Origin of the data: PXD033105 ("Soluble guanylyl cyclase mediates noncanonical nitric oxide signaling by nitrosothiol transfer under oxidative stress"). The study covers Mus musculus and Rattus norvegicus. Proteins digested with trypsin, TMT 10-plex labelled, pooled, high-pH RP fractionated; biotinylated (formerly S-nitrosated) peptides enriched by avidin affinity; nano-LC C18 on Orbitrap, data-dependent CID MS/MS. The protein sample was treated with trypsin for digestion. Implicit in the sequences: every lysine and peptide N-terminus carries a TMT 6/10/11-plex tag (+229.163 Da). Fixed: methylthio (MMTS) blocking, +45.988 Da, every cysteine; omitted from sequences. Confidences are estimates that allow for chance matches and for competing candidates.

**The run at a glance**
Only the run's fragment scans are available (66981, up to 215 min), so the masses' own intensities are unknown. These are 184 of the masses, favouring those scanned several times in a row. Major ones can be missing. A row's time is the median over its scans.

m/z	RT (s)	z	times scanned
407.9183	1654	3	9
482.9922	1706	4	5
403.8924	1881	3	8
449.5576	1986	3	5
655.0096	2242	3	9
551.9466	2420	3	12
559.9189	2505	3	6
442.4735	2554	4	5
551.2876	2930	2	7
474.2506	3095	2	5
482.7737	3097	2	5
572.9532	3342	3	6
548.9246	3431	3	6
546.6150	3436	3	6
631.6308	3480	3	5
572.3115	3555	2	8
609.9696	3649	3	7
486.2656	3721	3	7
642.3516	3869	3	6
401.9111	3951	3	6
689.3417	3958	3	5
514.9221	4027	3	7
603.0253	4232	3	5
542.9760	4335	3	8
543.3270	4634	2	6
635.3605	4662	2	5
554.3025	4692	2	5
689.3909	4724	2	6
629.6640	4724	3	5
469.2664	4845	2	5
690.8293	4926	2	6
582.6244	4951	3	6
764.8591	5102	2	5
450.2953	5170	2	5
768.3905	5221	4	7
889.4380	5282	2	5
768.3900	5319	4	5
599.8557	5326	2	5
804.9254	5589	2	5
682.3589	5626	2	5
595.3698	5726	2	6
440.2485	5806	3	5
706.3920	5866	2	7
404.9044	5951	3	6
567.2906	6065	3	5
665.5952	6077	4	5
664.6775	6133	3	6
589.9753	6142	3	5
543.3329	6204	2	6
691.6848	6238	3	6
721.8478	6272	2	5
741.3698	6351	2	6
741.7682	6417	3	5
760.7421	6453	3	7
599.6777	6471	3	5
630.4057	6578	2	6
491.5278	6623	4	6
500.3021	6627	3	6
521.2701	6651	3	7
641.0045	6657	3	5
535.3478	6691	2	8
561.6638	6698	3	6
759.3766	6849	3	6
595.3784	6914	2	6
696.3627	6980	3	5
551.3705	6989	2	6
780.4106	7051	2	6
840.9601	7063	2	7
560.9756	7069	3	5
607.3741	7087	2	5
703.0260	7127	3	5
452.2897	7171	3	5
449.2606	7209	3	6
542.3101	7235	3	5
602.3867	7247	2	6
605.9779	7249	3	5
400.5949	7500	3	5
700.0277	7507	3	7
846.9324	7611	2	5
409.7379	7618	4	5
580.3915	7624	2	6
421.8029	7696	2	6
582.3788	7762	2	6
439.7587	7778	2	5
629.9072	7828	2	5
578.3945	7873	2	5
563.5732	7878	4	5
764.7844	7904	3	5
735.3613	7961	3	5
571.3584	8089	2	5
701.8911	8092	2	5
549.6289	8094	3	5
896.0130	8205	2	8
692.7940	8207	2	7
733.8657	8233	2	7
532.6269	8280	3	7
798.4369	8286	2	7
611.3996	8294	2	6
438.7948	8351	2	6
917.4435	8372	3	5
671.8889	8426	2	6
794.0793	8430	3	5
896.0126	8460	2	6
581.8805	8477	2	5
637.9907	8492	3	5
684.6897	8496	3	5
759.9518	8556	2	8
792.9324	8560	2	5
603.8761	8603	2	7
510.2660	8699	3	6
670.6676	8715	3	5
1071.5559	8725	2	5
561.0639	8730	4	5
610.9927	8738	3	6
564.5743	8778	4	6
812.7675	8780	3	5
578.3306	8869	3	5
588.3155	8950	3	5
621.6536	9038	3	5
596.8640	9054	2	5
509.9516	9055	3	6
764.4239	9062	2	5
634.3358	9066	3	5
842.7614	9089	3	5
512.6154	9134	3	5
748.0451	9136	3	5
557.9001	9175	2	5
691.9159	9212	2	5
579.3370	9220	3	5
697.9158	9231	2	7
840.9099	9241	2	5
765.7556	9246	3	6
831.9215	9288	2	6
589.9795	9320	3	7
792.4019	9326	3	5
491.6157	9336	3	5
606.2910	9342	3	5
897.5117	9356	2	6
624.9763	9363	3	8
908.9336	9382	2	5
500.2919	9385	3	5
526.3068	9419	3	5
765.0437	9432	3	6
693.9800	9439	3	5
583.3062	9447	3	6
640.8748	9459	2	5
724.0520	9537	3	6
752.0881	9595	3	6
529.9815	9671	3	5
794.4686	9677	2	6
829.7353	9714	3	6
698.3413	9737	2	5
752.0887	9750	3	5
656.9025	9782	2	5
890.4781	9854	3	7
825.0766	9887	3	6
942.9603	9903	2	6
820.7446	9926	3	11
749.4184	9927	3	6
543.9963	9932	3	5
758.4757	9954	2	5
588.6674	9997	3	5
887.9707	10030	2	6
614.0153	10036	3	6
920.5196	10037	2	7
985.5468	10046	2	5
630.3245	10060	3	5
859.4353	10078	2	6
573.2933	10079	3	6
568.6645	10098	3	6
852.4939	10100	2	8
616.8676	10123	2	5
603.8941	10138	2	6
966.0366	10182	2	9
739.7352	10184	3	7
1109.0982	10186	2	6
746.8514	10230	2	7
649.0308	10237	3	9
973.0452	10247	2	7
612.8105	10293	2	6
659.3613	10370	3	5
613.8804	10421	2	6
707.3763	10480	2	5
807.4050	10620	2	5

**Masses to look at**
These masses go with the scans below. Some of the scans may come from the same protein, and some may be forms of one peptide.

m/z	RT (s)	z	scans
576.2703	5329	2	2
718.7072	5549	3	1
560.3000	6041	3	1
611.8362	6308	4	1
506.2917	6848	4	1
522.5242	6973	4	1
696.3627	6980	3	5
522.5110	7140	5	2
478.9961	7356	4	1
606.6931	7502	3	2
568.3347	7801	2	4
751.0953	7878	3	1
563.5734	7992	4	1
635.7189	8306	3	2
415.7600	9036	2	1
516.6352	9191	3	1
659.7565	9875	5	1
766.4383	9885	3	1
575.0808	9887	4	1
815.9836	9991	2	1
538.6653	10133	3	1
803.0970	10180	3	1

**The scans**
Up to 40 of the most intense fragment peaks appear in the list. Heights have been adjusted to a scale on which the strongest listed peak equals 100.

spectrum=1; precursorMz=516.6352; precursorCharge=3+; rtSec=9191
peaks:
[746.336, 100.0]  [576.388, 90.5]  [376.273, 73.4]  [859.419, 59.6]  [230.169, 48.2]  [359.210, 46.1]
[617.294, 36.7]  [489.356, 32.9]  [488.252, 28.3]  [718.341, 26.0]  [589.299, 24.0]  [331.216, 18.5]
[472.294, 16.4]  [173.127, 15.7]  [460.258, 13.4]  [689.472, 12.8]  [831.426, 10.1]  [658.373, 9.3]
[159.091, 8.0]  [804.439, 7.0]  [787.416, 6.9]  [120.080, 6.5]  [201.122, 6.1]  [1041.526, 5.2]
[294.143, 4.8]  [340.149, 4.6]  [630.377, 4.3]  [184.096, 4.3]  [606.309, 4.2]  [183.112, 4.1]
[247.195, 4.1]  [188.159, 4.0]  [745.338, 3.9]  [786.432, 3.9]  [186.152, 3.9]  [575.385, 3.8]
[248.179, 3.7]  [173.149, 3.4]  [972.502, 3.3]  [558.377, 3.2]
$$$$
Labelled peaks:
376.273 y1
489.356 y2
576.388 y3
689.472 y4
359.210 b1
488.252 b2
617.294 b3
746.336 b4
859.419 b5
972.502 b6
558.377 y3-H2O
1041.526 b7-H2O
331.216 a1
460.258 a2
589.299 a3
718.341 a4
831.426 a5
173.127 IS-CO internal
183.112 IS-H2O internal
201.122 IS internal
230.169 tag ion
Proposed sequence: EEEELISLK (prob. 99%)
Source protein: Troponin T, cardiac muscle (Tnnt2, P50753, Rattus norvegicus)

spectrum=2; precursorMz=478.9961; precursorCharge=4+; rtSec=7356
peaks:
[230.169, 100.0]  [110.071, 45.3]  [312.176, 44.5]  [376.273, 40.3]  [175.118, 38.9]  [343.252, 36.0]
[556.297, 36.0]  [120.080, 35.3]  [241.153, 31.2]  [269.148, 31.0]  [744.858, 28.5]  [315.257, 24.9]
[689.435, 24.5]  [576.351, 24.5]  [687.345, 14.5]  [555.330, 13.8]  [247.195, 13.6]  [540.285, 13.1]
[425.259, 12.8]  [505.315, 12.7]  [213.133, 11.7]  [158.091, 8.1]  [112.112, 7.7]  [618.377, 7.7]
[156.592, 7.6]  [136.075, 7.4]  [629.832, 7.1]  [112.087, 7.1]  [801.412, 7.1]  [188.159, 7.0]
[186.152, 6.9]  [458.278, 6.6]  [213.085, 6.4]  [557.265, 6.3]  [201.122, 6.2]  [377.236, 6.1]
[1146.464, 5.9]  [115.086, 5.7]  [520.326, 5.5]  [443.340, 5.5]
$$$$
Labelled peaks:
175.118 y1
312.176 y2
156.592 y2^2
425.259 y3
213.133 y3^2
540.285 y4
343.252 b1
555.330 b3
556.297 b8^2
629.832 b9^2
687.345 b10^2
744.858 b11^2
158.091 y1-NH3
315.257 a1
213.085 PD internal
110.071 imm. H
112.087 imm. R-NH3
120.080 imm. F
230.169 tag ion
Proposed sequence: IPDGERVDFDDIHR (prob. 99%)
Source protein: Troponin T, cardiac muscle (Tnnt2, P50753, Rattus norvegicus)

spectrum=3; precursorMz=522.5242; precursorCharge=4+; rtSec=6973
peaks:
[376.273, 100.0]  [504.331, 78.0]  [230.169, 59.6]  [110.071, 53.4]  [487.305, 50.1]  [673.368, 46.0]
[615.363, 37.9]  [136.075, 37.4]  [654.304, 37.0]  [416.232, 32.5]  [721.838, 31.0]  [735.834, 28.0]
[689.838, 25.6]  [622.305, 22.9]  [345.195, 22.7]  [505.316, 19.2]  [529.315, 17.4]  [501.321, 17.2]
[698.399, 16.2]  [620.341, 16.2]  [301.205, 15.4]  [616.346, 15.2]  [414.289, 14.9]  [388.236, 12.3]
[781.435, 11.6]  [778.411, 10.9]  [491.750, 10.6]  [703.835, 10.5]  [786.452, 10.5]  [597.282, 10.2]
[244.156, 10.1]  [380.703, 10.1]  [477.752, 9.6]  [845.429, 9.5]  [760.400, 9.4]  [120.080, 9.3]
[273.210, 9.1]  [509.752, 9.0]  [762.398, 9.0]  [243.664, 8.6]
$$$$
Labelled peaks:
376.273 y1
504.331 y2
301.205 b1
414.289 b2
501.321 b3
615.363 b4
762.398 b5
597.282 b8^2
654.304 b10^2
735.834 b11^2
487.305 y2-NH3
244.156 y2-NH3^2
698.399 b5-CH4SO
845.429 b6-CH4SO
273.210 a1
110.071 imm. H
120.080 imm. F
136.075 imm. Y
230.169 tag ion
Proposed sequence: ALSNM(+15.99)M(+15.99)HFGGYIQK (prob. 99%)
Source protein: Troponin T, cardiac muscle (Tnnt2, P50753, Rattus norvegicus)

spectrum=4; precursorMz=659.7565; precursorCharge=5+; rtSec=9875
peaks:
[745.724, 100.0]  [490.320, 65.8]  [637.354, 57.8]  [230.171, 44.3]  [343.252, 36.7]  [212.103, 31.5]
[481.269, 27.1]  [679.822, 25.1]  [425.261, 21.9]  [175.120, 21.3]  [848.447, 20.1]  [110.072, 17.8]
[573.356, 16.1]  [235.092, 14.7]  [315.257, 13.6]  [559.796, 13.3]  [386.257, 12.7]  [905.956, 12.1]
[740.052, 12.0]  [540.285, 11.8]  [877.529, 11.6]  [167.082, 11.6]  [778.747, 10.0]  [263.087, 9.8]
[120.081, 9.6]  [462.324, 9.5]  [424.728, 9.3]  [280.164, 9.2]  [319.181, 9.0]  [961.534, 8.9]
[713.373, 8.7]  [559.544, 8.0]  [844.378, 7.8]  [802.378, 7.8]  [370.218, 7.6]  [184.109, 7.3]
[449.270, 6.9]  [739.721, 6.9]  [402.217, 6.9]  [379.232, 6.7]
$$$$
Against scan 2, the neutral mass is about 1381.79 Da heavier. The peaks in common include scan 2's b1, y1, y3 and y4.
Labelled peaks:
175.120 y1
425.261 y3
540.285 y4
802.378 y6
679.822 y11^2
713.373 y16^3
745.724 y17^3
778.747 y18^3
343.252 b1
490.320 b2
637.354 b3
848.447 b5
961.534 b6
573.356 b3-CH4SO
315.257 a1
462.324 a2
184.109 PN-CO internal
212.103 PN internal
877.529 PPKIPD internal
110.072 imm. H
120.081 imm. F
230.171 tag ion
Proposed sequence: LFM(+15.99)PNLVPPKIPDGERVDFDDIHR (prob. 99%)
Source protein: Troponin T, cardiac muscle (Tnnt2, P50753, Rattus norvegicus)

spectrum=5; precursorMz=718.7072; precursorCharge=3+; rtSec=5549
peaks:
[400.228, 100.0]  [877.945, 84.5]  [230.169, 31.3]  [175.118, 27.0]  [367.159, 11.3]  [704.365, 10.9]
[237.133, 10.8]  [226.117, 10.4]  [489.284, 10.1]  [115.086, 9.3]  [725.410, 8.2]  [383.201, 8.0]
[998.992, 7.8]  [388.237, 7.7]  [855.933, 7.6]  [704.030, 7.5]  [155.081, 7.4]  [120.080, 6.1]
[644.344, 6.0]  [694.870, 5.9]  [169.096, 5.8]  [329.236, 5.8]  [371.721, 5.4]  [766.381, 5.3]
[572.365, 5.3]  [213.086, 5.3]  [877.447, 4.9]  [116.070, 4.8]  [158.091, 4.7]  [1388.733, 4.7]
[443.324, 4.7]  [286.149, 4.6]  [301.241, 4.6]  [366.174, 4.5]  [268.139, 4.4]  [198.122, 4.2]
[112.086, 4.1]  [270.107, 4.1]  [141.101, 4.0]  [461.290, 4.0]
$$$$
Labelled peaks:
175.118 y1
400.228 y3
766.381 y7
388.237 b2
489.284 b3
371.721 b5^2
644.344 b10^2
1388.733 b11
694.870 b11^2
877.945 b15^2
158.091 y1-NH3
286.149 y2-NH3
383.201 y3-NH3
725.410 b5-NH3
461.290 a3
141.101 PA-CO internal
155.081 PG internal
169.096 PA internal
198.122 PQ-CO internal
213.086 PD internal
226.117 PQ internal
270.107 GPD internal
367.159 PGPD internal
112.086 imm. R-NH3
120.080 imm. F
230.169 tag ion
Proposed sequence: GTTPRPAFTETPGPDPQR (prob. 90%)
Source protein: Receptor-interacting serine/threonine-protein kinase 3 (Ripk3, Q9Z2P5, Rattus norvegicus)

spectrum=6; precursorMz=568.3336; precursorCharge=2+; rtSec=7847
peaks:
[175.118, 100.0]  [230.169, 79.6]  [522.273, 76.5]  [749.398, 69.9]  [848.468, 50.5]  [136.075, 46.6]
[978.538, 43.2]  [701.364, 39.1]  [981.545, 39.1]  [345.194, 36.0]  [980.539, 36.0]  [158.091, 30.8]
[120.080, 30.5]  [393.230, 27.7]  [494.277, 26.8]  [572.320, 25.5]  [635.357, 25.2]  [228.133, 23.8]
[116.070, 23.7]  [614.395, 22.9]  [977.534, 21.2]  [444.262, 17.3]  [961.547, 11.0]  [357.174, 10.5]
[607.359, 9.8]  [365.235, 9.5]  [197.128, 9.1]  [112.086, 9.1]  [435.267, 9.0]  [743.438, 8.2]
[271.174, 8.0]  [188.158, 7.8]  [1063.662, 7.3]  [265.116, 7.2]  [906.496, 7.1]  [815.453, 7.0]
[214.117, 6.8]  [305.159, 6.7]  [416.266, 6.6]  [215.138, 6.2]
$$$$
Labelled peaks:
175.118 y1
614.395 y5
743.438 y6
393.230 b1
522.273 b2
635.357 b3
749.398 b4
848.468 b5
961.547 b6
158.091 y1-NH3
271.174 y2-NH3
365.235 a1
494.277 a2
607.359 a3
214.117 NV internal
228.133 IN internal
357.174 EIN internal
112.086 imm. R-NH3
136.075 imm. Y
230.169 tag ion
Proposed sequence: YEINVLR (prob. 99%)
Source protein: Troponin T, cardiac muscle (Tnnt2, P50753, Rattus norvegicus)

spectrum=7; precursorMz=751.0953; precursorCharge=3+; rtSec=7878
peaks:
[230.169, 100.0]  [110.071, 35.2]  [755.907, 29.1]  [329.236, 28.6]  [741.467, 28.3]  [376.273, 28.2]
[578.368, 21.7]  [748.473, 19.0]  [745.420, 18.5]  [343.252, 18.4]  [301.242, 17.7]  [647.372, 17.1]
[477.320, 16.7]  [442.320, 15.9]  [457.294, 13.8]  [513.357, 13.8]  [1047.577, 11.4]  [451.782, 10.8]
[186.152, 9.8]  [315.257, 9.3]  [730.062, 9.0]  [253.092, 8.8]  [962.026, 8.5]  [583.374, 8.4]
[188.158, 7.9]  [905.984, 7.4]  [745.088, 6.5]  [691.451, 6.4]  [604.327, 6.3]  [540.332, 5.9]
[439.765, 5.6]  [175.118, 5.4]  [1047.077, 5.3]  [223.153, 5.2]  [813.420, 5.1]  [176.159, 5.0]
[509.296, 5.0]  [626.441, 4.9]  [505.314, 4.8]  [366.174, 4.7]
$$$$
Labelled peaks:
376.273 y1
505.314 y2
451.782 y5^2
509.296 y6^2
755.907 y10^2
813.420 y11^2
962.026 y14^2
329.236 b1
442.320 b2
513.357 b3
626.441 b4
741.467 b5
439.765 b6^2
301.242 a1
745.088 prec-H2O^3
745.420 prec-NH3^3
253.092 DH internal
366.174 IDH internal
110.071 imm. H
230.169 tag ion
Proposed sequence: VLAIDHLNEDQLREK (prob. 99%)
Source protein: Troponin T, cardiac muscle (Tnnt2, P50753, Rattus norvegicus)

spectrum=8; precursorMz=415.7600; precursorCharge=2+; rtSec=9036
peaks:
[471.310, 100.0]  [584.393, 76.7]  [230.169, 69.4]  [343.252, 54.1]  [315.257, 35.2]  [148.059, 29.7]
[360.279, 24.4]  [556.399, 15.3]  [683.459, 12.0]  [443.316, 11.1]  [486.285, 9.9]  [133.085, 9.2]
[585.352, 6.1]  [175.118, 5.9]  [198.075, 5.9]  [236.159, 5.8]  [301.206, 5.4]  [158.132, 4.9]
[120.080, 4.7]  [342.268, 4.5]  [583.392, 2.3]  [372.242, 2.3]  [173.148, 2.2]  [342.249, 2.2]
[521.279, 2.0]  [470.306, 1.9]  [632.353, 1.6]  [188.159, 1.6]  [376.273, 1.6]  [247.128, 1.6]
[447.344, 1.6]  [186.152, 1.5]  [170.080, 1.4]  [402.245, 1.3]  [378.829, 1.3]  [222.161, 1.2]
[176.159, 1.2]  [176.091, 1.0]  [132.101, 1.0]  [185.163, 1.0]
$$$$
Labelled peaks: none made
Proposed sequence: not identified

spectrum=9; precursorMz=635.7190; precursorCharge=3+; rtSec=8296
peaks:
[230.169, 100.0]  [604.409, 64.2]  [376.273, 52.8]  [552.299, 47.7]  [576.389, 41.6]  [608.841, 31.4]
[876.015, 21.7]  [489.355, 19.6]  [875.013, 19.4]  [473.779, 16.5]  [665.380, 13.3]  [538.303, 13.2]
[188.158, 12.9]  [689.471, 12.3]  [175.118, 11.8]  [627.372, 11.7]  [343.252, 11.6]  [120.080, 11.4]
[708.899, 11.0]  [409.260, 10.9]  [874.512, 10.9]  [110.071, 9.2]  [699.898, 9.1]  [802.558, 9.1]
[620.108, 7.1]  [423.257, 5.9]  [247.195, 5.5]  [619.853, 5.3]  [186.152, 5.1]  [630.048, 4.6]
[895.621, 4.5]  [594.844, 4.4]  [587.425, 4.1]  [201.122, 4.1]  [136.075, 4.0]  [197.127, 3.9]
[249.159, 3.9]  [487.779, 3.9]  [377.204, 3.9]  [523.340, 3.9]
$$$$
Relative to scan 1, the neutral mass is about 357.25 Da heavier. Recurring here: scan 1's y1, y2, y3 and y4.
Labelled peaks:
376.273 y1
489.355 y2
576.389 y3
689.471 y4
802.558 y5
587.425 b1
423.257 b3^2
487.779 b4^2
552.299 b5^2
608.841 b6^2
665.380 b7^2
708.899 b8^2
699.898 b8-H2O^2
630.048 prec-NH3^3
201.122 IS internal
230.169 tag ion
Proposed sequence: KEEEELISLK (prob. 99%)
Source protein: Troponin T, cardiac muscle (Tnnt2, P50753, Rattus norvegicus)

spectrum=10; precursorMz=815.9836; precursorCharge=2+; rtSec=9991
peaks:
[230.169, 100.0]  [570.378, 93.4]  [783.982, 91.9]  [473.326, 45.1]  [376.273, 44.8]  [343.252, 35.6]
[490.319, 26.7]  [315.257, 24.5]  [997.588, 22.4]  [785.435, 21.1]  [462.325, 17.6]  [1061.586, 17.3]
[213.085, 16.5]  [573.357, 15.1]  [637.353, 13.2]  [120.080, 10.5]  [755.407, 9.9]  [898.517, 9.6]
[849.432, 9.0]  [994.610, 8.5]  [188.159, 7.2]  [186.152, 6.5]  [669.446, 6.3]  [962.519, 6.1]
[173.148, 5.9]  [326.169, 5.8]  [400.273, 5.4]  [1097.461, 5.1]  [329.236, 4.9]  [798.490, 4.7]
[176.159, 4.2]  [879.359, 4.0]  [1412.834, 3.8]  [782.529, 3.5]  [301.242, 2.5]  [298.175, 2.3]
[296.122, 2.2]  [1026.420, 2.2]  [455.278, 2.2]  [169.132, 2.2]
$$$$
Against scan 4, this peptide measures about 1663.79 Da lighter. Recurring here: scan 4's b1, b2 and b3.
Labelled peaks:
376.273 y1
473.326 y2
570.378 y3
669.446 y4
782.529 y5
994.610 y7
343.252 b1
490.319 b2
637.353 b3
849.432 b5
962.519 b6
1061.586 b7
573.357 b3-CH4SO
785.435 b5-CH4SO
898.517 b6-CH4SO
997.588 b7-CH4SO
315.257 a1
462.325 a2
783.982 prec-CH4SO^2
213.085 PN(+0.98) internal
326.169 PN(+0.98)L internal
120.080 imm. F
230.169 tag ion
Proposed sequence: LFM(+15.99)PN(+0.98)LVPPK (prob. 95%)
Source protein: Troponin T, cardiac muscle (Tnnt2, P50753, Rattus norvegicus)

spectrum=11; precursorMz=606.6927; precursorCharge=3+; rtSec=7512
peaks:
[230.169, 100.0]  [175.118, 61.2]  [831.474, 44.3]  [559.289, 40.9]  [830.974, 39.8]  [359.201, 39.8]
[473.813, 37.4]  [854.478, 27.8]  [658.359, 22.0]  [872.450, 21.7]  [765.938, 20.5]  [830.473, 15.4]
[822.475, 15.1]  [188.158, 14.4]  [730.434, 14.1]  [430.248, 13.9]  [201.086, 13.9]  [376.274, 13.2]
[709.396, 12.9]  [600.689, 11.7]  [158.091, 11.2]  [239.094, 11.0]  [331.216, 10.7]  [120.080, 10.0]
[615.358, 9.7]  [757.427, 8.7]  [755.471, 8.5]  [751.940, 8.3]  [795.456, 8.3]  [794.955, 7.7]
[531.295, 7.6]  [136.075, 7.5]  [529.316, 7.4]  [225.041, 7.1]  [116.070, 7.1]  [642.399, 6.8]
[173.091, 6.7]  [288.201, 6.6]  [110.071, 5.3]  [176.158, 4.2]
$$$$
Labelled peaks:
175.118 y1
288.201 y2
473.813 y6^2
730.434 y11^2
430.248 b2
559.289 b3
658.359 b4
757.427 b5
872.450 b6
615.358 b7^2
709.396 b9^2
765.938 b10^2
822.475 b11^2
158.091 y1-NH3
331.216 a1
531.295 a3
600.689 prec-H2O^3
173.091 AE-CO internal
201.086 AE internal
230.169 tag ion
Proposed sequence: EAEVVDKTSLIR (prob. 99%)
Source protein: Receptor-interacting serine/threonine-protein kinase 3 (Ripk3, Q9Z2P5, Rattus norvegicus)

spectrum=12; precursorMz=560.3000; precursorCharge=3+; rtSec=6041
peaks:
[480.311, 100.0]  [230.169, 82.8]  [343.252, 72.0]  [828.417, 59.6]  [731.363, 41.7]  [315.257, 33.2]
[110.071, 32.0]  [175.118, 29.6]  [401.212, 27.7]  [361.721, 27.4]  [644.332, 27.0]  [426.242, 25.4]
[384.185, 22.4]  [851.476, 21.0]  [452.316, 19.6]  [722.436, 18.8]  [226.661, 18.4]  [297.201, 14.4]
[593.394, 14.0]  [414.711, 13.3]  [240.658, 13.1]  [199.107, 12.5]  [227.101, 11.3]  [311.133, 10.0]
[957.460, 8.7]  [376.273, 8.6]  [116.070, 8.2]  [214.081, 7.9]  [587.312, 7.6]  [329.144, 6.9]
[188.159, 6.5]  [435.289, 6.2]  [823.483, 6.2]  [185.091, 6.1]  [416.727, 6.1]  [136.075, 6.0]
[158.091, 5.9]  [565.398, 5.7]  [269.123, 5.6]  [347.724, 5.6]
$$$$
Labelled peaks:
175.118 y1
401.212 y3
587.312 y5
644.332 y6
731.363 y7
828.417 y8
414.711 y8^2
957.460 y9
343.252 b1
480.311 b2
240.658 b2^2
593.394 b3
297.201 b3^2
722.436 b4
361.721 b4^2
851.476 b5
426.242 b5^2
158.091 y1-NH3
384.185 y3-NH3
315.257 a1
452.316 a2
565.398 a3
823.483 a5
185.091 PS internal
199.107 EP-CO internal
227.101 EP internal
329.144 PSGS internal
110.071 imm. H
230.169 tag ion
Proposed sequence: LHLEEPSGSVPER (prob. 99%)
Source protein: Receptor-interacting serine/threonine-protein kinase 3 (Ripk3, Q9Z2P5, Rattus norvegicus)

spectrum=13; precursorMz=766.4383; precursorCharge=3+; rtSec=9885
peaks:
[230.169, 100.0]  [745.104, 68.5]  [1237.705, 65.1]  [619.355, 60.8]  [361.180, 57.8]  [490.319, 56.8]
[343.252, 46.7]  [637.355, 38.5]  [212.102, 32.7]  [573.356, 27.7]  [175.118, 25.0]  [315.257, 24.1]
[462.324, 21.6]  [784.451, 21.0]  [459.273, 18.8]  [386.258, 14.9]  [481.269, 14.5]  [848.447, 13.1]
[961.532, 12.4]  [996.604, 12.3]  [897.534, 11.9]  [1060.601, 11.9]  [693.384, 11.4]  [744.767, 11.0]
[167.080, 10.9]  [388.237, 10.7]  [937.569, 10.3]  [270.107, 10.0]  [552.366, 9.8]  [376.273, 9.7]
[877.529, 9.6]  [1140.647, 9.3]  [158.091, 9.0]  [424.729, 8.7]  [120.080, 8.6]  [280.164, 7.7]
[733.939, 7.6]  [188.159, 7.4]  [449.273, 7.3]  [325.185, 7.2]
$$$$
Relative to scan 4, the neutral mass is about 997.45 Da lighter. The peaks in common include that scan's b1, b2, b3, b5, b6 and y1.
Labelled peaks:
175.118 y1
361.180 y3
1140.647 y8
1237.705 y9
619.355 y9^2
343.252 b1
490.319 b2
637.355 b3
848.447 b5
961.532 b6
1060.601 b7
158.091 y1-NH3
573.356 b3-CH4SO
784.451 b5-CH4SO
897.534 b6-CH4SO
996.604 b7-CH4SO
315.257 a1
462.324 a2
745.104 prec-CH4SO^3
212.102 PN internal
270.107 PDG internal
325.185 PNL internal
552.366 PPK internal
877.529 PPKIPD internal
120.080 imm. F
230.169 tag ion
Proposed sequence: LFM(+15.99)PNLVPPKIPDGER (prob. 99%)
Source protein: Troponin T, cardiac muscle (Tnnt2, P50753, Rattus norvegicus)

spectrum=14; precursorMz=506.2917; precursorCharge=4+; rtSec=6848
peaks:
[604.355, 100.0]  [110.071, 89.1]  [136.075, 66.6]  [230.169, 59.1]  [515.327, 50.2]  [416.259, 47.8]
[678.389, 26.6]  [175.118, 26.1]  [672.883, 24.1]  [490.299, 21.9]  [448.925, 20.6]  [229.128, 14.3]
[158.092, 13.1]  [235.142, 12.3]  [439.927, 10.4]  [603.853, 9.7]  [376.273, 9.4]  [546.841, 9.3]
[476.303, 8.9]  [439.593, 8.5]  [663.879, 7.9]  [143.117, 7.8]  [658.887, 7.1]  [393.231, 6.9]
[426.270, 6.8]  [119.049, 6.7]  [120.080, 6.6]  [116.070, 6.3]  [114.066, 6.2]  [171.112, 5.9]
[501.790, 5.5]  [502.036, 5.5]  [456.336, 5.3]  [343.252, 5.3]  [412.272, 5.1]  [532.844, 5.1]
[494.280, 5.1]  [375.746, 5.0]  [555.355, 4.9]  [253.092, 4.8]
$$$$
Labelled peaks:
175.118 y1
416.259 y4
515.327 y5
678.389 y6
393.231 b1
375.746 b2^2
426.270 b3^2
490.299 b4^2
546.841 b5^2
604.355 b6^2
672.883 b7^2
448.925 b7^3
158.092 y1-NH3
229.128 y2-NH3
663.879 b7-H2O^2
501.790 prec-H2O^4
502.036 prec-NH3^4
143.117 GI-CO internal
171.112 GI internal
253.092 DH internal
110.071 imm. H
136.075 imm. Y
230.169 tag ion
Proposed sequence: YKTQIDHYVGIAR (prob. 99%)
Source protein: Reticulon-3 (Rtn3, Q6RJR6, Rattus norvegicus)

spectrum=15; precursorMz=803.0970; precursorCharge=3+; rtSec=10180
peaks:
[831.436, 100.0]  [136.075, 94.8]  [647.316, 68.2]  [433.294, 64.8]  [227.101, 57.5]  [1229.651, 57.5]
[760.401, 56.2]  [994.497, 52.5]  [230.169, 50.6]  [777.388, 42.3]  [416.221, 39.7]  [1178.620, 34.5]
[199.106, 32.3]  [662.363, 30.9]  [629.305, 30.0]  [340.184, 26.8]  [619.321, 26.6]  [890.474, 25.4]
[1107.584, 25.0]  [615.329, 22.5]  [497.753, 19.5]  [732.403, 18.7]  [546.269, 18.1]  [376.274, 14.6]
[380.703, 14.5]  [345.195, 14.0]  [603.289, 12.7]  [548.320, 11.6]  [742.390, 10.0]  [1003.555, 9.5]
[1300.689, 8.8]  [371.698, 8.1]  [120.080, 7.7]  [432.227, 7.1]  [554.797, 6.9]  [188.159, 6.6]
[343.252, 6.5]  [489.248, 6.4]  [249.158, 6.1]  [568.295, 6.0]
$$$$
Labelled peaks:
376.274 y1
433.294 y2
548.320 y3
662.363 y4
777.388 y5
890.474 y6
1003.555 y7
1229.651 y9
615.329 y9^2
1300.689 y10
345.195 b1
432.227 b2
489.248 b3
546.269 b4
647.316 b5
760.401 b6
831.436 b7
994.497 b8
1107.584 b9
1178.620 b10
629.305 b5-H2O
742.390 b6-H2O
619.321 a5
732.403 a6
199.106 PE-CO internal
227.101 PE internal
340.184 PEL internal
568.295 PELLD internal
136.075 imm. Y
230.169 tag ion
Proposed sequence: DSGGTLAYLAPELLDNDGK (prob. 99%)
Source protein: Receptor-interacting serine/threonine-protein kinase 3 (Ripk3, Q9Z2P5, Rattus norvegicus)

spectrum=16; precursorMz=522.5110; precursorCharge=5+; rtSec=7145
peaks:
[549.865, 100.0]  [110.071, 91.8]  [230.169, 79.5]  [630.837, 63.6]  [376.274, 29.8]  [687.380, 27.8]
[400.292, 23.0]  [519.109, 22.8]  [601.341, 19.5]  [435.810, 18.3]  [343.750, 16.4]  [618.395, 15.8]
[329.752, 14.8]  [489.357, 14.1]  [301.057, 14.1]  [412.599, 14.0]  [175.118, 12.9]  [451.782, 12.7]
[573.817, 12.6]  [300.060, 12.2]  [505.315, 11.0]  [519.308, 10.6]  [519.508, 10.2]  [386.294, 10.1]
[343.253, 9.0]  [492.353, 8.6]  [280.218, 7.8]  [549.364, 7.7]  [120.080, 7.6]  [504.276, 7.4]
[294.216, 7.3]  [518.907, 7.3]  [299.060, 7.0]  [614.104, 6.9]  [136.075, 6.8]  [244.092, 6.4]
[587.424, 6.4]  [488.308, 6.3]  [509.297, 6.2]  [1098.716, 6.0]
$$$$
Against scan 7, the neutral mass is about 357.25 Da heavier. The peaks in common include that scan's y1, y2, y5^2 and y6^2. Shifted by that mass, divided by the ion's charge: scan 7's b5 to 1098.716 (b6 here), b6^2 to 618.395 (b7^2 here).
Labelled peaks:
376.274 y1
505.315 y2
451.782 y5^2
509.297 y6^2
573.817 y7^2
630.837 y8^2
687.380 y9^2
504.276 y10^3
587.424 b1
294.216 b1^2
343.750 b2^2
400.292 b3^2
435.810 b4^2
492.353 b5^2
1098.716 b6
549.865 b6^2
618.395 b7^2
412.599 b7^3
488.308 b9^3
518.907 prec-H2O^5
519.109 prec-NH3^5
244.092 NE internal
110.071 imm. H
230.169 tag ion
519.308 prec-NH3^5 isotope
519.508 prec-NH3^5 2nd isotope
Proposed sequence: KVLAIDHLNEDQLREK (prob. 99%)
Source protein: Troponin T, cardiac muscle (Tnnt2, P50753, Rattus norvegicus)

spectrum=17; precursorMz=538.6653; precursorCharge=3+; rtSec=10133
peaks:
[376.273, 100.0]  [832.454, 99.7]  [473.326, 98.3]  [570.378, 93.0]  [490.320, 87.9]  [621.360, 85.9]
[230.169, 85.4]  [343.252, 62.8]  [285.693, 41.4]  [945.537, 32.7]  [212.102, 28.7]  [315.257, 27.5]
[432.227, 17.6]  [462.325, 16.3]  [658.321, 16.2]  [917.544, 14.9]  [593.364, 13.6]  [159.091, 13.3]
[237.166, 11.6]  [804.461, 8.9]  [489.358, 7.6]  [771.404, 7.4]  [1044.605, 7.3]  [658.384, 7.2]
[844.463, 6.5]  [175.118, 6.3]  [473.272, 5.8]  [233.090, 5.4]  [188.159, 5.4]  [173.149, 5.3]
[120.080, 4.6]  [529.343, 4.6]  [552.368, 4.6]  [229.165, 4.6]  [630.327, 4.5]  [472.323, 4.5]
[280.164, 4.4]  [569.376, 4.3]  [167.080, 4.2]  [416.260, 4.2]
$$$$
Against scan 10, the neutral mass is about 16.98 Da lighter. Shared peaks include that scan's b1, b2, y1, y2 and y3. Shifted by that mass: scan 10's b5 to 832.454, b6 to 945.537, b7 to 1044.605.
Labelled peaks:
376.273 y1
473.326 y2
237.166 y2^2
570.378 y3
285.693 y3^2
343.252 b1
490.320 b2
621.360 b3
832.454 b5
945.537 b6
1044.605 b7
552.368 y3-H2O
315.257 a1
462.325 a2
593.364 a3
804.461 a5
917.544 a6
212.102 PN internal
120.080 imm. F
230.169 tag ion
Proposed sequence: LFMPNLVPPK (prob. 99%)
Source protein: Troponin T, cardiac muscle (Tnnt2, P50753, Rattus norvegicus)

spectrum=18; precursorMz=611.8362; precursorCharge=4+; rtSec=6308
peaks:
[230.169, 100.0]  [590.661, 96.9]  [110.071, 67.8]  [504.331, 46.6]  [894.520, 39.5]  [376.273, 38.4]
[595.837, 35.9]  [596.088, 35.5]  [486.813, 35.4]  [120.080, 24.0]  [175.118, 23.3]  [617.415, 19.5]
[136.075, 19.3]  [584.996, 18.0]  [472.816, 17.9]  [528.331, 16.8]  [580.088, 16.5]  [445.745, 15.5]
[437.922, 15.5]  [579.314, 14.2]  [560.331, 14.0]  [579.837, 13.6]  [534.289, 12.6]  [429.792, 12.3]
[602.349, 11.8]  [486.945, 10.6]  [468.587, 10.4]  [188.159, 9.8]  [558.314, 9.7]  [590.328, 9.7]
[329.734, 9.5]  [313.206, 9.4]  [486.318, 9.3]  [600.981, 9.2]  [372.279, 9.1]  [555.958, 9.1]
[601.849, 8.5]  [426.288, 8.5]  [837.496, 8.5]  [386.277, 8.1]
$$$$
Labelled peaks:
376.273 y1
504.331 y2
617.415 y3
837.496 y5
894.520 y6
329.734 b2^2
386.277 b3^2
429.792 b4^2
486.813 b5^2
560.331 b6^2
468.587 b8^3
486.318 y2-H2O
595.837 prec-CH4SO^4
110.071 imm. H
120.080 imm. F
136.075 imm. Y
230.169 tag ion
596.088 prec-CH4SO^4 isotope
Proposed sequence: KALSNM(+15.99)M(+15.99)HFGGYIQK (prob. 99%)
Source protein: Troponin T, cardiac muscle (Tnnt2, P50753, Rattus norvegicus)

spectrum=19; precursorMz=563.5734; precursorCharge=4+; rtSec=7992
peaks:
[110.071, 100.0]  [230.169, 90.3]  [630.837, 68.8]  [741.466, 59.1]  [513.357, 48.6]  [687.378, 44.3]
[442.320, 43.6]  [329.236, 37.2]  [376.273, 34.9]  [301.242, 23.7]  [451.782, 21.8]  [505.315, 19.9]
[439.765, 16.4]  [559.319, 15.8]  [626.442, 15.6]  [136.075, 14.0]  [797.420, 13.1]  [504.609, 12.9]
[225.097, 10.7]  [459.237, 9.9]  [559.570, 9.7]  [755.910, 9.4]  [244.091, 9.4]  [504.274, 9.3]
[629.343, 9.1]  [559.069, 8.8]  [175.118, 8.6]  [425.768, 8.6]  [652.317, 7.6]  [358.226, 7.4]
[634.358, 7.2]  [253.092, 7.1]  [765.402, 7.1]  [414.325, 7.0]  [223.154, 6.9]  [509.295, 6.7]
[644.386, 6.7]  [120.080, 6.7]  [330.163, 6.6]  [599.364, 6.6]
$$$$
Same neutral mass as scan 7, in a different charge state, but 2 min later. Shared peaks include scan 7's b4, b5, b6^2, y1, y2, y5^2, y6^2 and y10^2.
Labelled peaks:
376.273 y1
505.315 y2
451.782 y5^2
509.295 y6^2
630.837 y8^2
687.378 y9^2
755.910 y10^2
504.274 y10^3
329.236 b1
442.320 b2
513.357 b3
626.442 b4
741.466 b5
439.765 b6^2
644.386 y3-NH3
301.242 a1
414.325 a2
559.069 prec-H2O^4
559.319 prec-NH3^4
225.097 DH-CO internal
244.091 NE internal
253.092 DH internal
110.071 imm. H
230.169 tag ion
504.609 y10^3 isotope
559.570 prec-NH3^4 isotope
Proposed sequence: VLAIDHLNEDQLREK (prob. 99%)
Source protein: Troponin T, cardiac muscle (Tnnt2, P50753, Rattus norvegicus)

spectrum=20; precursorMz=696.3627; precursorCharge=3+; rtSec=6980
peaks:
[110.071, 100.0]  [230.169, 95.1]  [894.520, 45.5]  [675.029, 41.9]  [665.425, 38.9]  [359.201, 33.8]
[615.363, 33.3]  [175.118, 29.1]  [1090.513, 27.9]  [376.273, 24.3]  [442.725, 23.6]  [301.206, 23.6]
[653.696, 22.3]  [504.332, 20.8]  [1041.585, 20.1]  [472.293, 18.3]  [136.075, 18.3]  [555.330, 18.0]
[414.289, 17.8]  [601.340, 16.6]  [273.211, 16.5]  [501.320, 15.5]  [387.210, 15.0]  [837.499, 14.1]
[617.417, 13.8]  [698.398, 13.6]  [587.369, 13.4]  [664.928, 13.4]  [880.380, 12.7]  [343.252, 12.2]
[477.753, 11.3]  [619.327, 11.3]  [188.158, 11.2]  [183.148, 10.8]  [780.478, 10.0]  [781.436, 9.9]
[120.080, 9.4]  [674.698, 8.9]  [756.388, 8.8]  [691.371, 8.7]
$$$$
The same neutral mass as scan 3, at another charge and at about the same time. Recurring here: scan 3's b1, b2, b3, b4, y1 and y2.
Labelled peaks:
376.273 y1
504.332 y2
617.417 y3
780.478 y4
837.499 y5
894.520 y6
1041.585 y7
301.206 b1
414.289 b2
501.320 b3
615.363 b4
698.398 b5-CH4SO
273.211 a1
587.369 a4
675.029 prec-CH4SO^3
110.071 imm. H
120.080 imm. F
136.075 imm. Y
230.169 tag ion
Proposed sequence: ALSNM(+15.99)M(+15.99)HFGGYIQK (prob. 99%)
Source protein: Troponin T, cardiac muscle (Tnnt2, P50753, Rattus norvegicus)

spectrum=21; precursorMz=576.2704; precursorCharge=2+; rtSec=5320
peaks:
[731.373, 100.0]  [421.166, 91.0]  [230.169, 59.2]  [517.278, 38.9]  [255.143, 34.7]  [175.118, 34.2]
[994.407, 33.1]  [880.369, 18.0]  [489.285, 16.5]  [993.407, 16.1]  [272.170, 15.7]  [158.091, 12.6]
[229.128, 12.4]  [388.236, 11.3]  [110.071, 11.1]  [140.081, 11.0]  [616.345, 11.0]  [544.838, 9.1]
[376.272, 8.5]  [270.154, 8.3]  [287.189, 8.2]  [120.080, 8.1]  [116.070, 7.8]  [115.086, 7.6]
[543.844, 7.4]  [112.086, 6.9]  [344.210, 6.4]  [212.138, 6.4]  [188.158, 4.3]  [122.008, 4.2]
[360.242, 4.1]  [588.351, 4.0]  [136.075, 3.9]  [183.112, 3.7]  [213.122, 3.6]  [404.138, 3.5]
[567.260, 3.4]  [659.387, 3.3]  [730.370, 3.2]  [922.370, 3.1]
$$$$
Labelled peaks:
175.118 y1
272.170 y2
421.166 y3
287.189 b1
388.236 b2
517.278 b3
616.345 b4
731.373 b5
880.369 b6
158.091 y1-NH3
255.143 y2-NH3
404.138 y3-NH3
360.242 a2
489.285 a3
588.351 a4
567.260 prec-H2O^2
112.086 imm. R-NH3
230.169 tag ion
Proposed sequence: GTEVDCPR (prob. 99%)
Source protein: Receptor-interacting serine/threonine-protein kinase 3 (Ripk3, Q9Z2P5, Rattus norvegicus)

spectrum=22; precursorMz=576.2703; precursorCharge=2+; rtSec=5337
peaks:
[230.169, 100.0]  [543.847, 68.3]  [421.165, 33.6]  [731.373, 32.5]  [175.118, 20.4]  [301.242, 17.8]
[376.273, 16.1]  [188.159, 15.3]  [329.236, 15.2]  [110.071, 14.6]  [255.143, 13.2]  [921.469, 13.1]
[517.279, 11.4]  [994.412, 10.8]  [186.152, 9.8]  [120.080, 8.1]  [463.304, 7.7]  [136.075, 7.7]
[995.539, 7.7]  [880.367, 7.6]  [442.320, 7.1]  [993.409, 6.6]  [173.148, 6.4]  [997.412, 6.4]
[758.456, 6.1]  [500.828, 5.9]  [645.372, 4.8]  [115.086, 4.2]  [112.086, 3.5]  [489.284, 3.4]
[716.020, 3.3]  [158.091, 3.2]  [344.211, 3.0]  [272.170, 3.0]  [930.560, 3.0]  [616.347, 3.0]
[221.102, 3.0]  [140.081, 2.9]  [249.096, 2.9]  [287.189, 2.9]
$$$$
Same precursor as scan 21 and at about the same time. The peaks in common include scan 21's b1, b3, b4, b5, b6, y1, y2 and y3.
Labelled peaks:
175.118 y1
272.170 y2
421.165 y3
287.189 b1
517.279 b3
616.347 b4
731.373 b5
880.367 b6
158.091 y1-NH3
255.143 y2-NH3
489.284 a3
112.086 imm. R-NH3
230.169 tag ion
Proposed sequence: GTEVDCPR (prob. 99%)
Source protein: Receptor-interacting serine/threonine-protein kinase 3 (Ripk3, Q9Z2P5, Rattus norvegicus)

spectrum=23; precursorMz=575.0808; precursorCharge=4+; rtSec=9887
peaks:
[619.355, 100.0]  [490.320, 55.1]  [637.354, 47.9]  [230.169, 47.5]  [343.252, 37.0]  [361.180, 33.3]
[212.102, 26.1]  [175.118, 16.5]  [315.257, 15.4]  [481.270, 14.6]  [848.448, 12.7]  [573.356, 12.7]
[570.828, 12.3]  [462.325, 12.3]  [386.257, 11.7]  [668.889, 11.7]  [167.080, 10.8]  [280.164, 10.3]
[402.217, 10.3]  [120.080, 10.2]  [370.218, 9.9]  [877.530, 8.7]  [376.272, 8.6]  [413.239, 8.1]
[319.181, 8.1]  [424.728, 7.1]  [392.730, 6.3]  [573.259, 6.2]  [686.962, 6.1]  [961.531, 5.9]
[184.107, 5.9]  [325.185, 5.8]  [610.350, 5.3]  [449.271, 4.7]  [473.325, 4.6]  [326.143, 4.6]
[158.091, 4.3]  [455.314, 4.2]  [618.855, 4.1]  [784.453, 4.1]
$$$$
Same neutral mass as scan 13, at another charge and at about the same time. Recurring here: scan 13's b1, b2, b3, b5, b6, y1, y3 and y9^2.
Labelled peaks:
175.118 y1
361.180 y3
573.259 y5
570.828 y8^2
619.355 y9^2
413.239 y9^3
668.889 y10^2
343.252 b1
490.320 b2
637.354 b3
848.448 b5
961.531 b6
158.091 y1-NH3
610.350 y9-H2O^2
573.356 b3-CH4SO
784.453 b5-CH4SO
315.257 a1
462.325 a2
184.107 PN-CO internal
212.102 PN internal
325.185 PNL internal
455.314 PK internal
877.530 PPKIPD internal
120.080 imm. F
230.169 tag ion
Proposed sequence: LFM(+15.99)PNLVPPKIPDGER (prob. 99%)
Source protein: Troponin T, cardiac muscle (Tnnt2, P50753, Rattus norvegicus)

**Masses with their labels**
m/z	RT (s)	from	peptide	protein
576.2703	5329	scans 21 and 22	GTEVDCPR	Ripk3
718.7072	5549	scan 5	GTTPRPAFTETPGPDPQR	Ripk3
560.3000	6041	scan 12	LHLEEPSGSVPER	Ripk3
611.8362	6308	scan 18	KALSNM(+15.99)M(+15.99)HFGGYIQK	Tnnt2
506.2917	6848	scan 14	YKTQIDHYVGIAR	Rtn3
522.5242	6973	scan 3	ALSNM(+15.99)M(+15.99)HFGGYIQK	Tnnt2
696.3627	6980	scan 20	ALSNM(+15.99)M(+15.99)HFGGYIQK	Tnnt2
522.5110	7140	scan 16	KVLAIDHLNEDQLREK	Tnnt2
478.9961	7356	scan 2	IPDGERVDFDDIHR	Tnnt2
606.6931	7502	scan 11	EAEVVDKTSLIR	Ripk3
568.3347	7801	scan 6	YEINVLR	Tnnt2
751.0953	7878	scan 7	VLAIDHLNEDQLREK	Tnnt2
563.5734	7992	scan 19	VLAIDHLNEDQLREK	Tnnt2
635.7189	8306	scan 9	KEEEELISLK	Tnnt2
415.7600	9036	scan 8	unassigned	-
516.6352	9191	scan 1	EEEELISLK	Tnnt2
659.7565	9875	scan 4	LFM(+15.99)PNLVPPKIPDGERVDFDDIHR	Tnnt2
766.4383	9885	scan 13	LFM(+15.99)PNLVPPKIPDGER	Tnnt2
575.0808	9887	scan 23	LFM(+15.99)PNLVPPKIPDGER	Tnnt2
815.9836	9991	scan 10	LFM(+15.99)PN(+0.98)LVPPK	Tnnt2
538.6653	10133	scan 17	LFMPNLVPPK	Tnnt2
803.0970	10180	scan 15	DSGGTLAYLAPELLDNDGK	Ripk3

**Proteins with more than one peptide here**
- Scans 1, 2, 3, 4, 6, 7, 9, 10, 13, 16, 17, 18, 19, 20 and 23: 11 peptides of Troponin T, cardiac muscle (Tnnt2, P50753, Rattus norvegicus). These scans cover residues 81-104, 127-136, 188-202, 228-243 and 270-276 of its 299 residues.
- Scans 5, 11, 12, 15, 21 and 22: 5 peptides of Receptor-interacting serine/threonine-protein kinase 3 (Ripk3, Q9Z2P5, Rattus norvegicus). These scans cover residues 181-199, 221-232, 326-333, 344-356 and 397-414 of its 478 residues.